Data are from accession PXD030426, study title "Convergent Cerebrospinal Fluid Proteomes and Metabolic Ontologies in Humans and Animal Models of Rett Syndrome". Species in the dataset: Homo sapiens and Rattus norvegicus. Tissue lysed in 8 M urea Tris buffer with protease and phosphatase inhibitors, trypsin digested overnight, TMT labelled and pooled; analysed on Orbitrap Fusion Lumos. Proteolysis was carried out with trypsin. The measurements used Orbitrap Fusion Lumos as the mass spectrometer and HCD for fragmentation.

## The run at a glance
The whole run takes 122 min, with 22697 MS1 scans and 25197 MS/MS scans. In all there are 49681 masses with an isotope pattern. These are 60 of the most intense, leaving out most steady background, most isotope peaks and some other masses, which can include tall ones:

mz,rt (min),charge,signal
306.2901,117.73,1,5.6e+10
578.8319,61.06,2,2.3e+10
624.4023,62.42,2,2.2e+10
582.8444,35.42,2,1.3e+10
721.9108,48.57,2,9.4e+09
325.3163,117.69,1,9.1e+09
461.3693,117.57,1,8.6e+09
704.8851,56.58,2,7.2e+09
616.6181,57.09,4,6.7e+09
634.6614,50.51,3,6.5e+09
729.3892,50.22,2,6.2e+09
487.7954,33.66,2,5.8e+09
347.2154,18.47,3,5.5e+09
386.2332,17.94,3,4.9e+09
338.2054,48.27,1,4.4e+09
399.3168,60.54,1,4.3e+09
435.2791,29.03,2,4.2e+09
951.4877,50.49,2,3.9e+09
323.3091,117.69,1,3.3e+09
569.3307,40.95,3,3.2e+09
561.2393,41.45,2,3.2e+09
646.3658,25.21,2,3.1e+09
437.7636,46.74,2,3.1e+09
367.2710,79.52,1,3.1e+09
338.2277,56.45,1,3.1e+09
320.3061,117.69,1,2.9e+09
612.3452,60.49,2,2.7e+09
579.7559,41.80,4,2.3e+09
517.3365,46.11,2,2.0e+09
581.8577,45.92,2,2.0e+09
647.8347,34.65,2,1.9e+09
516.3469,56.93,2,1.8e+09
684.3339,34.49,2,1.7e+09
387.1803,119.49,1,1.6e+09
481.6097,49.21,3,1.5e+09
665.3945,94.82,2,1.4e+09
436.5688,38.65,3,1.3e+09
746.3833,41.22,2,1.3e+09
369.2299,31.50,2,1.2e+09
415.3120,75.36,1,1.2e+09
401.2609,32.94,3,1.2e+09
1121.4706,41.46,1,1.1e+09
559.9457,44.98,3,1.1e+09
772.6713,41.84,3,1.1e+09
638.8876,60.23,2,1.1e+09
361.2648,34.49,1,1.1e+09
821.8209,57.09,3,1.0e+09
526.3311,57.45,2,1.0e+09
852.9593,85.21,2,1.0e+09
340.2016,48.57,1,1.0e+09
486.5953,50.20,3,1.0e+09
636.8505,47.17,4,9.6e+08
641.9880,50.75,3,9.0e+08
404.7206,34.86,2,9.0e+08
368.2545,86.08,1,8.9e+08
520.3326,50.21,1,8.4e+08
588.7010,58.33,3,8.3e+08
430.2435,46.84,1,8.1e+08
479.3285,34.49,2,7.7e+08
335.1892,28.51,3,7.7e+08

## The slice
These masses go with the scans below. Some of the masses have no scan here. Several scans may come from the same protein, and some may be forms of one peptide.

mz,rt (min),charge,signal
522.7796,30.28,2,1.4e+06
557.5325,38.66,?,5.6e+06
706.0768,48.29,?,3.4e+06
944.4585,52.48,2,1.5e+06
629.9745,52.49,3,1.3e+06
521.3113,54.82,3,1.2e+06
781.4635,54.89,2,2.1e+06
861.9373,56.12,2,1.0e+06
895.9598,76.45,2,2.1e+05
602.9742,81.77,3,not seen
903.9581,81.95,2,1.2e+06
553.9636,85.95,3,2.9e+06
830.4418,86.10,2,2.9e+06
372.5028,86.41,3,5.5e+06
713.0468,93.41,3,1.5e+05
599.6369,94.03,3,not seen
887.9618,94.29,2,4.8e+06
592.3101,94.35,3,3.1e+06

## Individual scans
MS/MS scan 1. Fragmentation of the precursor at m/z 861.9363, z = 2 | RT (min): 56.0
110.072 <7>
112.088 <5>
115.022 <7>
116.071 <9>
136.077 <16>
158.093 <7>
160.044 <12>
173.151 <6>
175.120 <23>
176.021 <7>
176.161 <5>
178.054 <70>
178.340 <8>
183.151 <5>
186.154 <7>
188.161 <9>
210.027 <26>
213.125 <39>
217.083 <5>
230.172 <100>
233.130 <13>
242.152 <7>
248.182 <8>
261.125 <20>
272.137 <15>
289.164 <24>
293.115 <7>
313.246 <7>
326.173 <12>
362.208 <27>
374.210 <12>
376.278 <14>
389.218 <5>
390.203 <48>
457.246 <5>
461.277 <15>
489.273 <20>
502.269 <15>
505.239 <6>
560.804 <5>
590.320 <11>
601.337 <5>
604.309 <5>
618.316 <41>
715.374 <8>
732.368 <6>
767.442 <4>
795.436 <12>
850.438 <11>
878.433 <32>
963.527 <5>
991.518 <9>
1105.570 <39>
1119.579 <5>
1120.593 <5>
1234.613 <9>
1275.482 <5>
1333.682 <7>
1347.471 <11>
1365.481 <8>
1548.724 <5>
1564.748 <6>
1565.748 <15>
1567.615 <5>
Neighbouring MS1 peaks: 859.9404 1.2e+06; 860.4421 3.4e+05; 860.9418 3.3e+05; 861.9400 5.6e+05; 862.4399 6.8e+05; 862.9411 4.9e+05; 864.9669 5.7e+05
Peak assignments:
ion	m/z
y1 +R	175.120
y2 +N	289.164
y4 +SE	505.239
y5 +V	604.309
y6 +Q	732.368
y9 +PYI	1105.570
y10 +E	1234.613
y11 +V	1333.682
b1 +(tmt)-C(cam)	390.203
b2 +V	489.273
b3 +E	618.316
b4 +P	715.374
b5 +Y	878.433
b6 +I	991.518
b7 +Q	1119.579
y1-NH3	158.093
y2-NH3	272.137
a1	362.208
a2	461.277
a3	590.320
a5	850.438
a6	963.527
internal SE	217.083
internal PY-CO	233.130
internal IQ	242.152
internal PY	261.125
internal VEP	326.173
internal PYI	374.210
internal PYIQ	502.269
internal PYIQV	601.337
imm. R-NH3	112.088
imm. Y	136.077
intact tag	230.172
Likeliest peptide: (tmt)-C(cam)VEPYIQVSENR
Posterior probability: 0.99
Other contenders: -

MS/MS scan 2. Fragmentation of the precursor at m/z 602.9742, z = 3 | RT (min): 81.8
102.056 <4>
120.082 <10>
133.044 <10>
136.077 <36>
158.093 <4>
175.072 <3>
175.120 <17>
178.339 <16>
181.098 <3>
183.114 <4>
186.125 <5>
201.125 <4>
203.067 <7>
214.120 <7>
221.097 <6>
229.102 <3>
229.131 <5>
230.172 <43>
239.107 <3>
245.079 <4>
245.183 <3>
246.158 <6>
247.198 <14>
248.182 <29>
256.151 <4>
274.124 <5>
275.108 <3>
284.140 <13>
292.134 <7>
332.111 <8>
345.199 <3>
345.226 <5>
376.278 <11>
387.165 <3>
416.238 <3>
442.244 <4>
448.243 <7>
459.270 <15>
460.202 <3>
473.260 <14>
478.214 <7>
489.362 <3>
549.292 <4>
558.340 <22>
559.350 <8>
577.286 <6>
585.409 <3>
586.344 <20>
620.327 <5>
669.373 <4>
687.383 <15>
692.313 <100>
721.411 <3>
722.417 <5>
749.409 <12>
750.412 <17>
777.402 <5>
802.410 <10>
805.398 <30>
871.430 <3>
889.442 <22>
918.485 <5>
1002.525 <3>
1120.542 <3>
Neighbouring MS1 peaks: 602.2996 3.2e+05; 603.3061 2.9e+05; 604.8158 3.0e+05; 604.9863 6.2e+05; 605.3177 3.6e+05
Peak assignments:
ion	m/z
y1 +R	175.120
y2 +A	246.158
y3 +V	345.226
y4 +N	459.270
y5 +V	558.340
y6 +E	687.383
y7 +D	802.410
y8 +S	889.442
y9 +L	1002.525
b1 +(tmt)-W(diox)	448.243
b2 +E	577.286
b3 +D	692.313
b4 +I	805.398
b5 +L	918.485
b7 +SD	1120.542
y1-NH3	158.093
y2-NH3	229.131
y4-NH3	442.244
y6-H2O	669.373
y8-H2O	871.430
a2	549.292
a4	777.402
internal SD-CO	175.072
internal LS-H2O	183.114
internal VN-CO	186.125
internal LS	201.125
internal SD	203.067
internal VN	214.120
internal ED	245.079
internal SDE	332.111
imm. E	102.056
intact tag	230.172
Likeliest peptide: (tmt)-W(diox)EDILSDEVNVAR
Posterior probability: 0.90
Other contenders: -

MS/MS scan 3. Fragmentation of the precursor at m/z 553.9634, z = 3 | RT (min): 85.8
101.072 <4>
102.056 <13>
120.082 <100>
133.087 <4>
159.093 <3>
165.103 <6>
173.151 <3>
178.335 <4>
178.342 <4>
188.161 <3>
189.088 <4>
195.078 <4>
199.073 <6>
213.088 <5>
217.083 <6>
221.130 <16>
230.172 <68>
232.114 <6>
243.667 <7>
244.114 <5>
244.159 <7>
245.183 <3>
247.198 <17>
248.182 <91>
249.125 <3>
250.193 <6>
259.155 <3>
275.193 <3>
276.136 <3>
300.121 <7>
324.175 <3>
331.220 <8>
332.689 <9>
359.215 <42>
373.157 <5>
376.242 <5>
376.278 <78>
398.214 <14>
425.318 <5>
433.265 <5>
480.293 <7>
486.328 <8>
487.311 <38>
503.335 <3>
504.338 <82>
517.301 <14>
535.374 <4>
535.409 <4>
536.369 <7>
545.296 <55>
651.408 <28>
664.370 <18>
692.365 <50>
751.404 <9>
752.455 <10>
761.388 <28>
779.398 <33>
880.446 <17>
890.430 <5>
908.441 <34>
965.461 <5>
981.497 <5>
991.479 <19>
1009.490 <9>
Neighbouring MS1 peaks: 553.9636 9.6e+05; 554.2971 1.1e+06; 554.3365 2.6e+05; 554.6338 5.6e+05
Peak assignments:
ion	m/z
y1 +K(tmt)	376.278
y2 +Q	504.338
y3 +F	651.408
y4 +T	752.455
b1 +(tmt)-E	359.215
b2 +W	545.296
b3 +F	692.365
b4 +S	779.398
b5 +E	908.441
b6 +T	1009.490
y2-H2O	486.328
y2-NH3	487.311
y2-NH3++	244.159
b4-H2O	761.388
b5-H2O	890.430
b6-H2O	991.479
a1	331.220
a2	517.301
a3	664.370
a4	751.404
a5	880.446
a6	981.497
internal SE-CO	189.088
internal SE-H2O	199.073
internal SE	217.083
internal TF-CO	221.130
internal TF	249.125
internal FQ	276.136
imm. Q	101.072
imm. E	102.056
imm. F	120.082
imm. W	159.093
intact tag	230.172
Likeliest peptide: (tmt)-EWFSETFQK(tmt)
Posterior probability: 0.99
Other contenders: -

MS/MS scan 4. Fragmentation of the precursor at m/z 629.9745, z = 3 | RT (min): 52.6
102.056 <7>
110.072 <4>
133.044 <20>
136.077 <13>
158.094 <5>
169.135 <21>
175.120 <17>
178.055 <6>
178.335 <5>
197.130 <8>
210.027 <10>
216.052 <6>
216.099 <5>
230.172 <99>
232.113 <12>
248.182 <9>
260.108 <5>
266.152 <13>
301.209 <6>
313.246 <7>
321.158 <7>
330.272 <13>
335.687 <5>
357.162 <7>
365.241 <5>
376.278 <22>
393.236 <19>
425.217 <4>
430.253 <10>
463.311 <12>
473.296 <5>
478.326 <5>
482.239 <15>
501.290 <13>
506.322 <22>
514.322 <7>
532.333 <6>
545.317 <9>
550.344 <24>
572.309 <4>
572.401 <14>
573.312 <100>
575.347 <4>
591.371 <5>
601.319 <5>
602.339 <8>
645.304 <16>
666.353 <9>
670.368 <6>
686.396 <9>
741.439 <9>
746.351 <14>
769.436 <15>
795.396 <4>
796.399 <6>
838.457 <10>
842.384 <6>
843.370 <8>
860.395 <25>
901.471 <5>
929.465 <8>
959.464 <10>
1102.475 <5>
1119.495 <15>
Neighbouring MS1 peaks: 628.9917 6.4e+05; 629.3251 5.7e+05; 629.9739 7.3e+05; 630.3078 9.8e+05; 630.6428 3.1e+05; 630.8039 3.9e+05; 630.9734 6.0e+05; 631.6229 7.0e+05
Peak assignments:
ion	m/z
y1 +R	175.120
y3 +SY	425.217
y4 +G	482.239
y5 +Y	645.304
y6 +T	746.351
y7 +N	860.395
y8 +V	959.464
y9 +C(cam)	1119.495
b2 +(tmt)-DK(succ)	573.312
b3 +P	670.368
b3++	335.687
b4 +V	769.436
b5 +C(cam)	929.465
y1-NH3	158.094
y2-NH3	321.158
y7-H2O	842.384
y7-NH3	843.370
y9-NH3	1102.475
a2	545.317
a4	741.439
a5	901.471
internal PVC(cam)	357.162
imm. C(cam)	133.044
imm. Y	136.077
intact tag	230.172
Likeliest peptide: (tmt)-DK(succ)PVC(cam)VNTYGSYR
Posterior probability: 0.90
Other contenders: -

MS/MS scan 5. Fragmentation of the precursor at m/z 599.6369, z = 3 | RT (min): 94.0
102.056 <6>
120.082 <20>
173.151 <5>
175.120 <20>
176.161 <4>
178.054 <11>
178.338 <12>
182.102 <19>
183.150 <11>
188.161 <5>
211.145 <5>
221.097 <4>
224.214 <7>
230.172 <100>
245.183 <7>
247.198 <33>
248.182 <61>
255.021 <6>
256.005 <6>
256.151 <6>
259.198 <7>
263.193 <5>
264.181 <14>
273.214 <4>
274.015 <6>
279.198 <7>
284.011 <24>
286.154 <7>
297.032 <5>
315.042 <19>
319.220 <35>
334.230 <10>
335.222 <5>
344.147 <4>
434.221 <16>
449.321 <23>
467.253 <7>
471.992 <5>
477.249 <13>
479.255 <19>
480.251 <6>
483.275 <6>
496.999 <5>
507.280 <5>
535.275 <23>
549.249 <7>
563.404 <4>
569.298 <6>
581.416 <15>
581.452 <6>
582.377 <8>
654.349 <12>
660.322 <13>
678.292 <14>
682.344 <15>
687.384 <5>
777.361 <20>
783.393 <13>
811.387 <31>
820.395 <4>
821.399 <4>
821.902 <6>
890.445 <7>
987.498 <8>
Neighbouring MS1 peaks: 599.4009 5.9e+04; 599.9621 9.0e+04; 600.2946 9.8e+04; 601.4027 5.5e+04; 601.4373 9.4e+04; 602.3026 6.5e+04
Peak assignments: no assignments
Likeliest peptide: none found

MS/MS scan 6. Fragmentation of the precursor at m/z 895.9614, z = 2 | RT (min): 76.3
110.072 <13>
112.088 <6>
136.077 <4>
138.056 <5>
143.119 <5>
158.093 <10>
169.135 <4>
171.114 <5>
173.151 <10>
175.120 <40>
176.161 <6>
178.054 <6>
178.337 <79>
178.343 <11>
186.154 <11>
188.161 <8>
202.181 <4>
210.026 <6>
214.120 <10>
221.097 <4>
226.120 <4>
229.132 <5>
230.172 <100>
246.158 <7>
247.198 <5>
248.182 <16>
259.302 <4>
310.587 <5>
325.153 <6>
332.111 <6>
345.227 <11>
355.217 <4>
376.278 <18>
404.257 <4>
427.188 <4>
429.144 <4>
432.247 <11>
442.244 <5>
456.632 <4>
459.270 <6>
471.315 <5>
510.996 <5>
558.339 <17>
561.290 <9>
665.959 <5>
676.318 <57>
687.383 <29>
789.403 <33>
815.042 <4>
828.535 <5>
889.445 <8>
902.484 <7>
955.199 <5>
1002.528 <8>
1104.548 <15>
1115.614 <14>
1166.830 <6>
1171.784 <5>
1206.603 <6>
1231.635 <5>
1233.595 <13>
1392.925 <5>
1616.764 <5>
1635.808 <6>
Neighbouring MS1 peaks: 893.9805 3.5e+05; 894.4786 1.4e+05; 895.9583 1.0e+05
Compared with scan 2, the neutral mass is about 15.99 Da lighter. The peaks in common include scan 2's y1, y2, y3, y4, y5, y6, y8 and y9. Moved by the same mass: scan 2's b1 to 432.247, b2 to 561.290, b3 to 676.318, b4 to 789.403, b5 to 902.484.
Peak assignments:
ion	m/z
y1 +R	175.120
y2 +A	246.158
y3 +V	345.227
y4 +N	459.270
y5 +V	558.339
y6 +E	687.383
y8 +SD	889.445
y9 +L	1002.528
y10 +I	1115.614
b1 +(tmt)-W(ox)	432.247
b2 +E	561.290
b3 +D	676.318
b4 +I	789.403
b5 +L	902.484
b7 +SD	1104.548
b8 +E	1233.595
y1-NH3	158.093
y2-NH3	229.132
y4-NH3	442.244
a1	404.257
internal VA-CO	143.119
internal VA	171.114
internal VN	214.120
internal SDE	332.111
imm. R-NH3	112.088
intact tag	230.172
Likeliest peptide: (tmt)-W(ox)EDILSDEVNVAR
Posterior probability: 0.90
Other contenders: -

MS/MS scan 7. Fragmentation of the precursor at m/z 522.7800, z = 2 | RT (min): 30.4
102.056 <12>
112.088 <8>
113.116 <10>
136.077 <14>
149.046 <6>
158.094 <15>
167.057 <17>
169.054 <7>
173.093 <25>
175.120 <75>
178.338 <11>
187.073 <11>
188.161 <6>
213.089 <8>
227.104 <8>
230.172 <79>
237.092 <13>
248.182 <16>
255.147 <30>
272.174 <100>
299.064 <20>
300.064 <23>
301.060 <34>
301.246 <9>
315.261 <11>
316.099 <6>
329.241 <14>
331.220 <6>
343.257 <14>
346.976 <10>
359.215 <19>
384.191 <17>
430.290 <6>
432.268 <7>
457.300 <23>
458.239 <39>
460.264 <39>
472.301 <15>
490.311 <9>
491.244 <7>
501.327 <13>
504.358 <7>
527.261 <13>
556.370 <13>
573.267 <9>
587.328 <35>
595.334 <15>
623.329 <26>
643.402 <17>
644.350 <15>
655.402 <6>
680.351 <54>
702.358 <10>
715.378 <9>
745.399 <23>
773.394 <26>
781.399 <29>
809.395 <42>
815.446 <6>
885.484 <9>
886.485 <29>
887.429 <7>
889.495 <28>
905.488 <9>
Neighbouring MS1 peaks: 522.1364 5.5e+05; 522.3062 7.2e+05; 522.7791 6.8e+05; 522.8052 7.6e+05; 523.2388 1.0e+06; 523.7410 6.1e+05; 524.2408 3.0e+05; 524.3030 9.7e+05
Peak assignments:
ion	m/z
y1 +R	175.120
y2 +P	272.174
y4 +GE	458.239
y5 +N(deam)	573.267
b1 +(tmt)-L	343.257
b2 +E	472.301
b3 +N(deam)	587.328
b4 +G	644.350
b5 +E	773.394
y1-NH3	158.094
y2-NH3	255.147
y3-NH3	384.191
a1	315.261
a5	745.399
imm. E	102.056
imm. R-NH3	112.088
intact tag	230.172
Likeliest peptide: (tmt)-LEN(deam)GEPR
Posterior probability: 0.99
Other contenders: -

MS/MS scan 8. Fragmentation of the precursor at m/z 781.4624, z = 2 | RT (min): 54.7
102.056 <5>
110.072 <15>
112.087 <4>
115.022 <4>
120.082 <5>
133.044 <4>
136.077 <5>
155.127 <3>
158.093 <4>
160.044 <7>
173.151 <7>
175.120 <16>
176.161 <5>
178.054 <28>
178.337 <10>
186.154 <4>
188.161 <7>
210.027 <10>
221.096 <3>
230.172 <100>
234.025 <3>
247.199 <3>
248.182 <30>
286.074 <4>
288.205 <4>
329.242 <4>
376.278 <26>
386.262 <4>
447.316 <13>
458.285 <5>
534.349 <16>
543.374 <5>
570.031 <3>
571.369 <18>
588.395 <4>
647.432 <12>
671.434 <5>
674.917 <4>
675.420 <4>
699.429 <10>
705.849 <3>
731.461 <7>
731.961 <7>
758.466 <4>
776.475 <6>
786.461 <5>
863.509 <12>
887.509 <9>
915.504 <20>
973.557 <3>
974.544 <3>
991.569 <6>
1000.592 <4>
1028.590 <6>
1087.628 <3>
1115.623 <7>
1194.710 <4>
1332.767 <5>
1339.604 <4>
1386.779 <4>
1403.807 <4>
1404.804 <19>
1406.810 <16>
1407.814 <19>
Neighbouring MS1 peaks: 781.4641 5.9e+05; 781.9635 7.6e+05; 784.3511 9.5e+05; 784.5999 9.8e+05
Peak assignments:
ion	m/z
y1 +K(tmt)	376.278
y2 +A	447.316
y3 +S	534.349
y4 +L	647.432
y5 +E	776.475
y6 +S	863.509
y7 +Q	991.569
b2 +(tmt)-IK(succ)	571.369
b3 +Q	699.429
b4 +S	786.461
b5 +E	915.504
b6 +L	1028.590
b7 +S	1115.623
y5-H2O	758.466
y7-H2O	973.557
y7-NH3	974.544
a2	543.374
a3	671.434
a5	887.509
a6	1000.592
a7	1087.628
imm. E	102.056
intact tag	230.172
Likeliest peptide: (tmt)-IK(succ)QSELSAK(tmt)
Posterior probability: 0.90
Other contenders: -

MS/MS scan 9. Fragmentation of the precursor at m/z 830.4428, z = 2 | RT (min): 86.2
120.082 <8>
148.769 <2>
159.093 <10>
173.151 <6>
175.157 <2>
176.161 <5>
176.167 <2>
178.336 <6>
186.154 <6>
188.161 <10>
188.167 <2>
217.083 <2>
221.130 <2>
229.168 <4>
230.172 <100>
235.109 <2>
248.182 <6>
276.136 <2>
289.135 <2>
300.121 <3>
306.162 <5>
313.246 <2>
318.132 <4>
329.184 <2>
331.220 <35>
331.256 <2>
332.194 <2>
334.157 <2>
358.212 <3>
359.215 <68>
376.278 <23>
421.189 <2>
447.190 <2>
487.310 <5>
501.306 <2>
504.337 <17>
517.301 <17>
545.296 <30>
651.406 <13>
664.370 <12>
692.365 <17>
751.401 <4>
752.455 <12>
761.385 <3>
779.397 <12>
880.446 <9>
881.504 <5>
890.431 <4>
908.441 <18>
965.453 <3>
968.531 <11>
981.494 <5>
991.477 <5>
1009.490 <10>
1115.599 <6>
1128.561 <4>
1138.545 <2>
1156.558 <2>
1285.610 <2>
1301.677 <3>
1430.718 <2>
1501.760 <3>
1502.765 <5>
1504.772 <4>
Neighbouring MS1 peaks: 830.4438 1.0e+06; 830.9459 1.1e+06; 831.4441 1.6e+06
Same neutral mass as scan 3, in a different charge state and at about the same time. Recurring here: that scan's b3, b4, b5, b6, y1, y2, y3 and y4.
Peak assignments:
ion	m/z
y1 +K(tmt)	376.278
y2 +Q	504.337
y3 +F	651.406
y4 +T	752.455
y5 +E	881.504
y6 +S	968.531
y7 +F	1115.599
y8 +W	1301.677
b1 +(tmt)-E	359.215
b2 +W	545.296
b3 +F	692.365
b4 +S	779.397
b5 +E	908.441
b6 +T	1009.490
b7 +F	1156.558
y2-NH3	487.310
b4-H2O	761.385
b5-H2O	890.431
b6-H2O	991.477
b7-H2O	1138.545
a1	331.220
a2	517.301
a3	664.370
a4	751.401
a5	880.446
a6	981.494
a7	1128.561
internal SE	217.083
internal FS	235.109
internal FQ	276.136
internal SET-H2O	300.121
internal WF-CO	306.162
internal SET	318.132
internal WF	334.157
internal WFS	421.189
imm. F	120.082
imm. W	159.093
intact tag	230.172
Likeliest peptide: (tmt)-EWFSETFQK(tmt)
Posterior probability: 0.99
Other contenders: -

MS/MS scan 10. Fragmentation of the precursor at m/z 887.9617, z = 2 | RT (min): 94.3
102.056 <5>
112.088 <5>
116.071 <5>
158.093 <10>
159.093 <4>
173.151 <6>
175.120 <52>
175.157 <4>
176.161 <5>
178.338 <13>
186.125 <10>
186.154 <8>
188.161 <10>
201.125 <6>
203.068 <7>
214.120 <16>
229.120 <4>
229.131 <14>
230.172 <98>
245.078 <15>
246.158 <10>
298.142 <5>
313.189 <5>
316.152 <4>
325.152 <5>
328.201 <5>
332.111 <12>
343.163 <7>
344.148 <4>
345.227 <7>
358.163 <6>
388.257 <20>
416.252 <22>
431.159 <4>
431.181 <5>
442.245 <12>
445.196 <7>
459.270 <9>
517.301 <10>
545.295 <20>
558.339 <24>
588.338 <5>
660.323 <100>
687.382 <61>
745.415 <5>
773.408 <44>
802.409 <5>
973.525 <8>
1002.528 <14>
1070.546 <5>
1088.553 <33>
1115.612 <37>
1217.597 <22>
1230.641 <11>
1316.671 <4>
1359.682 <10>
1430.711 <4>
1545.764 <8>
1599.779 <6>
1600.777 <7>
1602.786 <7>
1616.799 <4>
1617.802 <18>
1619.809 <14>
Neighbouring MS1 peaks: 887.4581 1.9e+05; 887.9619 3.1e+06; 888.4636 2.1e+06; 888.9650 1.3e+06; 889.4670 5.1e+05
Against scan 6, this peptide measures about 16.00 Da lighter. Recurring here: that scan's y1, y2, y3, y4, y5, y6, y9 and y10. Shifted by that mass: scan 6's b1 to 416.252, b2 to 545.295, b3 to 660.323, b4 to 773.408, b7 to 1088.553.
Peak assignments:
ion	m/z
y1 +R	175.120
y2 +A	246.158
y3 +V	345.227
y4 +N	459.270
y5 +V	558.339
y6 +E	687.382
y7 +D	802.409
y9 +LS	1002.528
y10 +I	1115.612
y11 +D	1230.641
y12 +E	1359.682
b1 +(tmt)-W	416.252
b2 +E	545.295
b3 +D	660.323
b4 +I	773.408
b6 +LS	973.525
b7 +D	1088.553
b8 +E	1217.597
b9 +V	1316.671
b10 +N	1430.711
y1-NH3	158.093
y2-NH3	229.131
y3-NH3	328.201
y4-NH3	442.245
b7-H2O	1070.546
a1	388.257
a2	517.301
a4	745.415
internal VN-CO	186.125
internal LS	201.125
internal SD	203.068
internal VN	214.120
internal DI	229.120
internal ED	245.078
internal LSD-H2O	298.142
internal VNV	313.189
internal LSD	316.152
internal EVN-H2O	325.152
internal SDE	332.111
internal EVN	343.163
internal DEV	344.148
internal EDI	358.163
internal SDEV	431.181
internal LSDE	445.196
imm. E	102.056
imm. R-NH3	112.088
imm. W	159.093
intact tag	230.172
Likeliest peptide: (tmt)-WEDILSDEVNVAR
Posterior probability: 0.99
Other contenders: -

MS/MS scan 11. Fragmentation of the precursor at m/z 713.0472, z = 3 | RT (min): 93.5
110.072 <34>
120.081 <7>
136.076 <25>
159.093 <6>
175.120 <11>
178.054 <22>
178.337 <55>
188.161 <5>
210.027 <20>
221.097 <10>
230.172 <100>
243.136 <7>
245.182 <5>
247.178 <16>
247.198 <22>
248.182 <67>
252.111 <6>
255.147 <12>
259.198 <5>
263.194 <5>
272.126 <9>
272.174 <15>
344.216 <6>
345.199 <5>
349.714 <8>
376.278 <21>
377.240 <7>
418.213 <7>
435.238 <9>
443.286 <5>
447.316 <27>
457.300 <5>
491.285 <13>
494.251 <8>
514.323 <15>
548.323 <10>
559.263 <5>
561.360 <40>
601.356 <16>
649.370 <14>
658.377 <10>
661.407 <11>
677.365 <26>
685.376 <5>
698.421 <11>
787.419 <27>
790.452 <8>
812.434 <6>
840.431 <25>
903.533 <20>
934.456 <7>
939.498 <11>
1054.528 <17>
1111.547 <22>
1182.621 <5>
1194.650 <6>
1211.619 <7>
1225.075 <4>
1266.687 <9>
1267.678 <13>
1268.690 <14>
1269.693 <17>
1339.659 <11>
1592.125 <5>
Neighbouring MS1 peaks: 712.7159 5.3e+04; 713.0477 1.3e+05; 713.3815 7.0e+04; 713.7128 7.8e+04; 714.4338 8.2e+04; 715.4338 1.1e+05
Peak assignments:
ion	m/z
y1 +R	175.120
y2 +P	272.174
y3 +Y	435.238
y4 +L	548.323
y5 +I	661.407
y6 +E	790.452
y7 +L	903.533
b1 +(tmt)-N	344.216
b2 +V	443.286
b3 +A	514.323
b4 +S	601.356
b5 +G	658.377
b6 +E	787.419
b7 +M(ox)	934.456
y2-NH3	255.147
y3-NH3	418.213
imm. Y	136.076
intact tag	230.172
Likeliest peptide: (tmt)-NVASGEM(ox)NSVLEILYPR
Posterior probability: 0.90
Other contenders: -

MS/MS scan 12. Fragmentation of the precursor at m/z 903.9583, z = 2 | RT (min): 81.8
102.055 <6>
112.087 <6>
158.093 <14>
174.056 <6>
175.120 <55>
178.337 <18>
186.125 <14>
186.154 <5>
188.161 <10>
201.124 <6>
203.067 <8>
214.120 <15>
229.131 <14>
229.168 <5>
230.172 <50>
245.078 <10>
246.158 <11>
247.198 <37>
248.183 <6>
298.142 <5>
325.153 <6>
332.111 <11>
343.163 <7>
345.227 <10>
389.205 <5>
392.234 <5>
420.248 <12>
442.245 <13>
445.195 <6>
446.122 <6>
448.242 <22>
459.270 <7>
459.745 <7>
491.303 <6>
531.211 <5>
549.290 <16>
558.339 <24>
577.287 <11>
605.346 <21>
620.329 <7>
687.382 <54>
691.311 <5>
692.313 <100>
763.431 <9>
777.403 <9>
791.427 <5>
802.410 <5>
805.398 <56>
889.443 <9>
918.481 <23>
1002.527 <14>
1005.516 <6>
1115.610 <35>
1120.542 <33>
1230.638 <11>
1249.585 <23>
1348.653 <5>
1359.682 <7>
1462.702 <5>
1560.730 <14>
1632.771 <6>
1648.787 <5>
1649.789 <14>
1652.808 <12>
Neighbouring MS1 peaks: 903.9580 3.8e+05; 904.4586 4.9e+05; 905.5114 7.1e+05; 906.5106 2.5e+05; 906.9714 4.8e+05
The same neutral mass as scan 2, in a different charge state and at about the same time. Recurring here: that scan's y2, y3, y4, y5, y6, y7, y8 and y9.
Peak assignments:
ion	m/z
y1 +R	175.120
y2 +A	246.158
y3 +V	345.227
y4 +N	459.270
y5 +V	558.339
y6 +E	687.382
y7 +D	802.410
y8 +S	889.443
y9 +L	1002.527
y10 +I	1115.610
y11 +D	1230.638
y12 +E	1359.682
b1 +(tmt)-W(diox)	448.242
b2 +E	577.287
b3 +D	692.313
b4 +I	805.398
b5 +L	918.481
b6 +S	1005.516
b7 +D	1120.542
b8 +E	1249.585
b9 +V	1348.653
b10 +N	1462.702
y1-NH3	158.093
y2-NH3	229.131
y4-NH3	442.245
a1	420.248
a2	549.290
a4	777.403
internal VN-CO	186.125
internal LS	201.124
internal SD	203.067
internal VN	214.120
internal ED	245.078
internal EVN-H2O	325.153
internal SDE	332.111
internal EVN	343.163
internal LSDE	445.195
imm. E	102.055
imm. R-NH3	112.087
intact tag	230.172
Likeliest peptide: (tmt)-W(diox)EDILSDEVNVAR
Posterior probability: 0.90
Other contenders: -

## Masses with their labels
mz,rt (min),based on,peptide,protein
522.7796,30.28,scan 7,(tmt)-LEN(deam)GEPR,PTPRF
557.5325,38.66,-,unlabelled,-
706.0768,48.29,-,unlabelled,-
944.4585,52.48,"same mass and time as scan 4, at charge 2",(tmt)-DK(succ)PVC(cam)VNTYGSYR,CRTAC1
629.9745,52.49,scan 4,(tmt)-DK(succ)PVC(cam)VNTYGSYR,CRTAC1
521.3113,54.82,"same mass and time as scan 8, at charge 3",(tmt)-IK(succ)QSELSAK(tmt),APOC1
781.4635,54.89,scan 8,(tmt)-IK(succ)QSELSAK(tmt),APOC1
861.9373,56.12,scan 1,(tmt)-C(cam)VEPYIQVSENR,EFEMP2
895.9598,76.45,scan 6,(tmt)-W(ox)EDILSDEVNVAR,CRTAC1
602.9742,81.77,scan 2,(tmt)-W(diox)EDILSDEVNVAR,CRTAC1
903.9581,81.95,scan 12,(tmt)-W(diox)EDILSDEVNVAR,CRTAC1
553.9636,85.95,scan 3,(tmt)-EWFSETFQK(tmt),APOC1
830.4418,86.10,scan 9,(tmt)-EWFSETFQK(tmt),APOC1
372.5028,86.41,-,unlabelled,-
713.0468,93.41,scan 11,(tmt)-NVASGEM(ox)NSVLEILYPR,CRTAC1
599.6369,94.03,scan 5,unlabelled,-
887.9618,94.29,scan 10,(tmt)-WEDILSDEVNVAR,CRTAC1
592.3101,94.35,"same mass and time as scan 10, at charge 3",(tmt)-WEDILSDEVNVAR,CRTAC1

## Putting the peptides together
- Scans 2, 4, 6, 10, 11 and 12: 3 peptides of Cartilage acidic protein 1 (CRTAC1, Q9NQ79, Homo sapiens). These scans cover residues 157-169, 516-532 and 573-585 of its 661 residues.
- Scans 3, 8 and 9: 2 peptides of Apolipoprotein C-I (APOC1, P02654, Homo sapiens). These scans cover residues 55-63 and 66-74 of its 83 residues.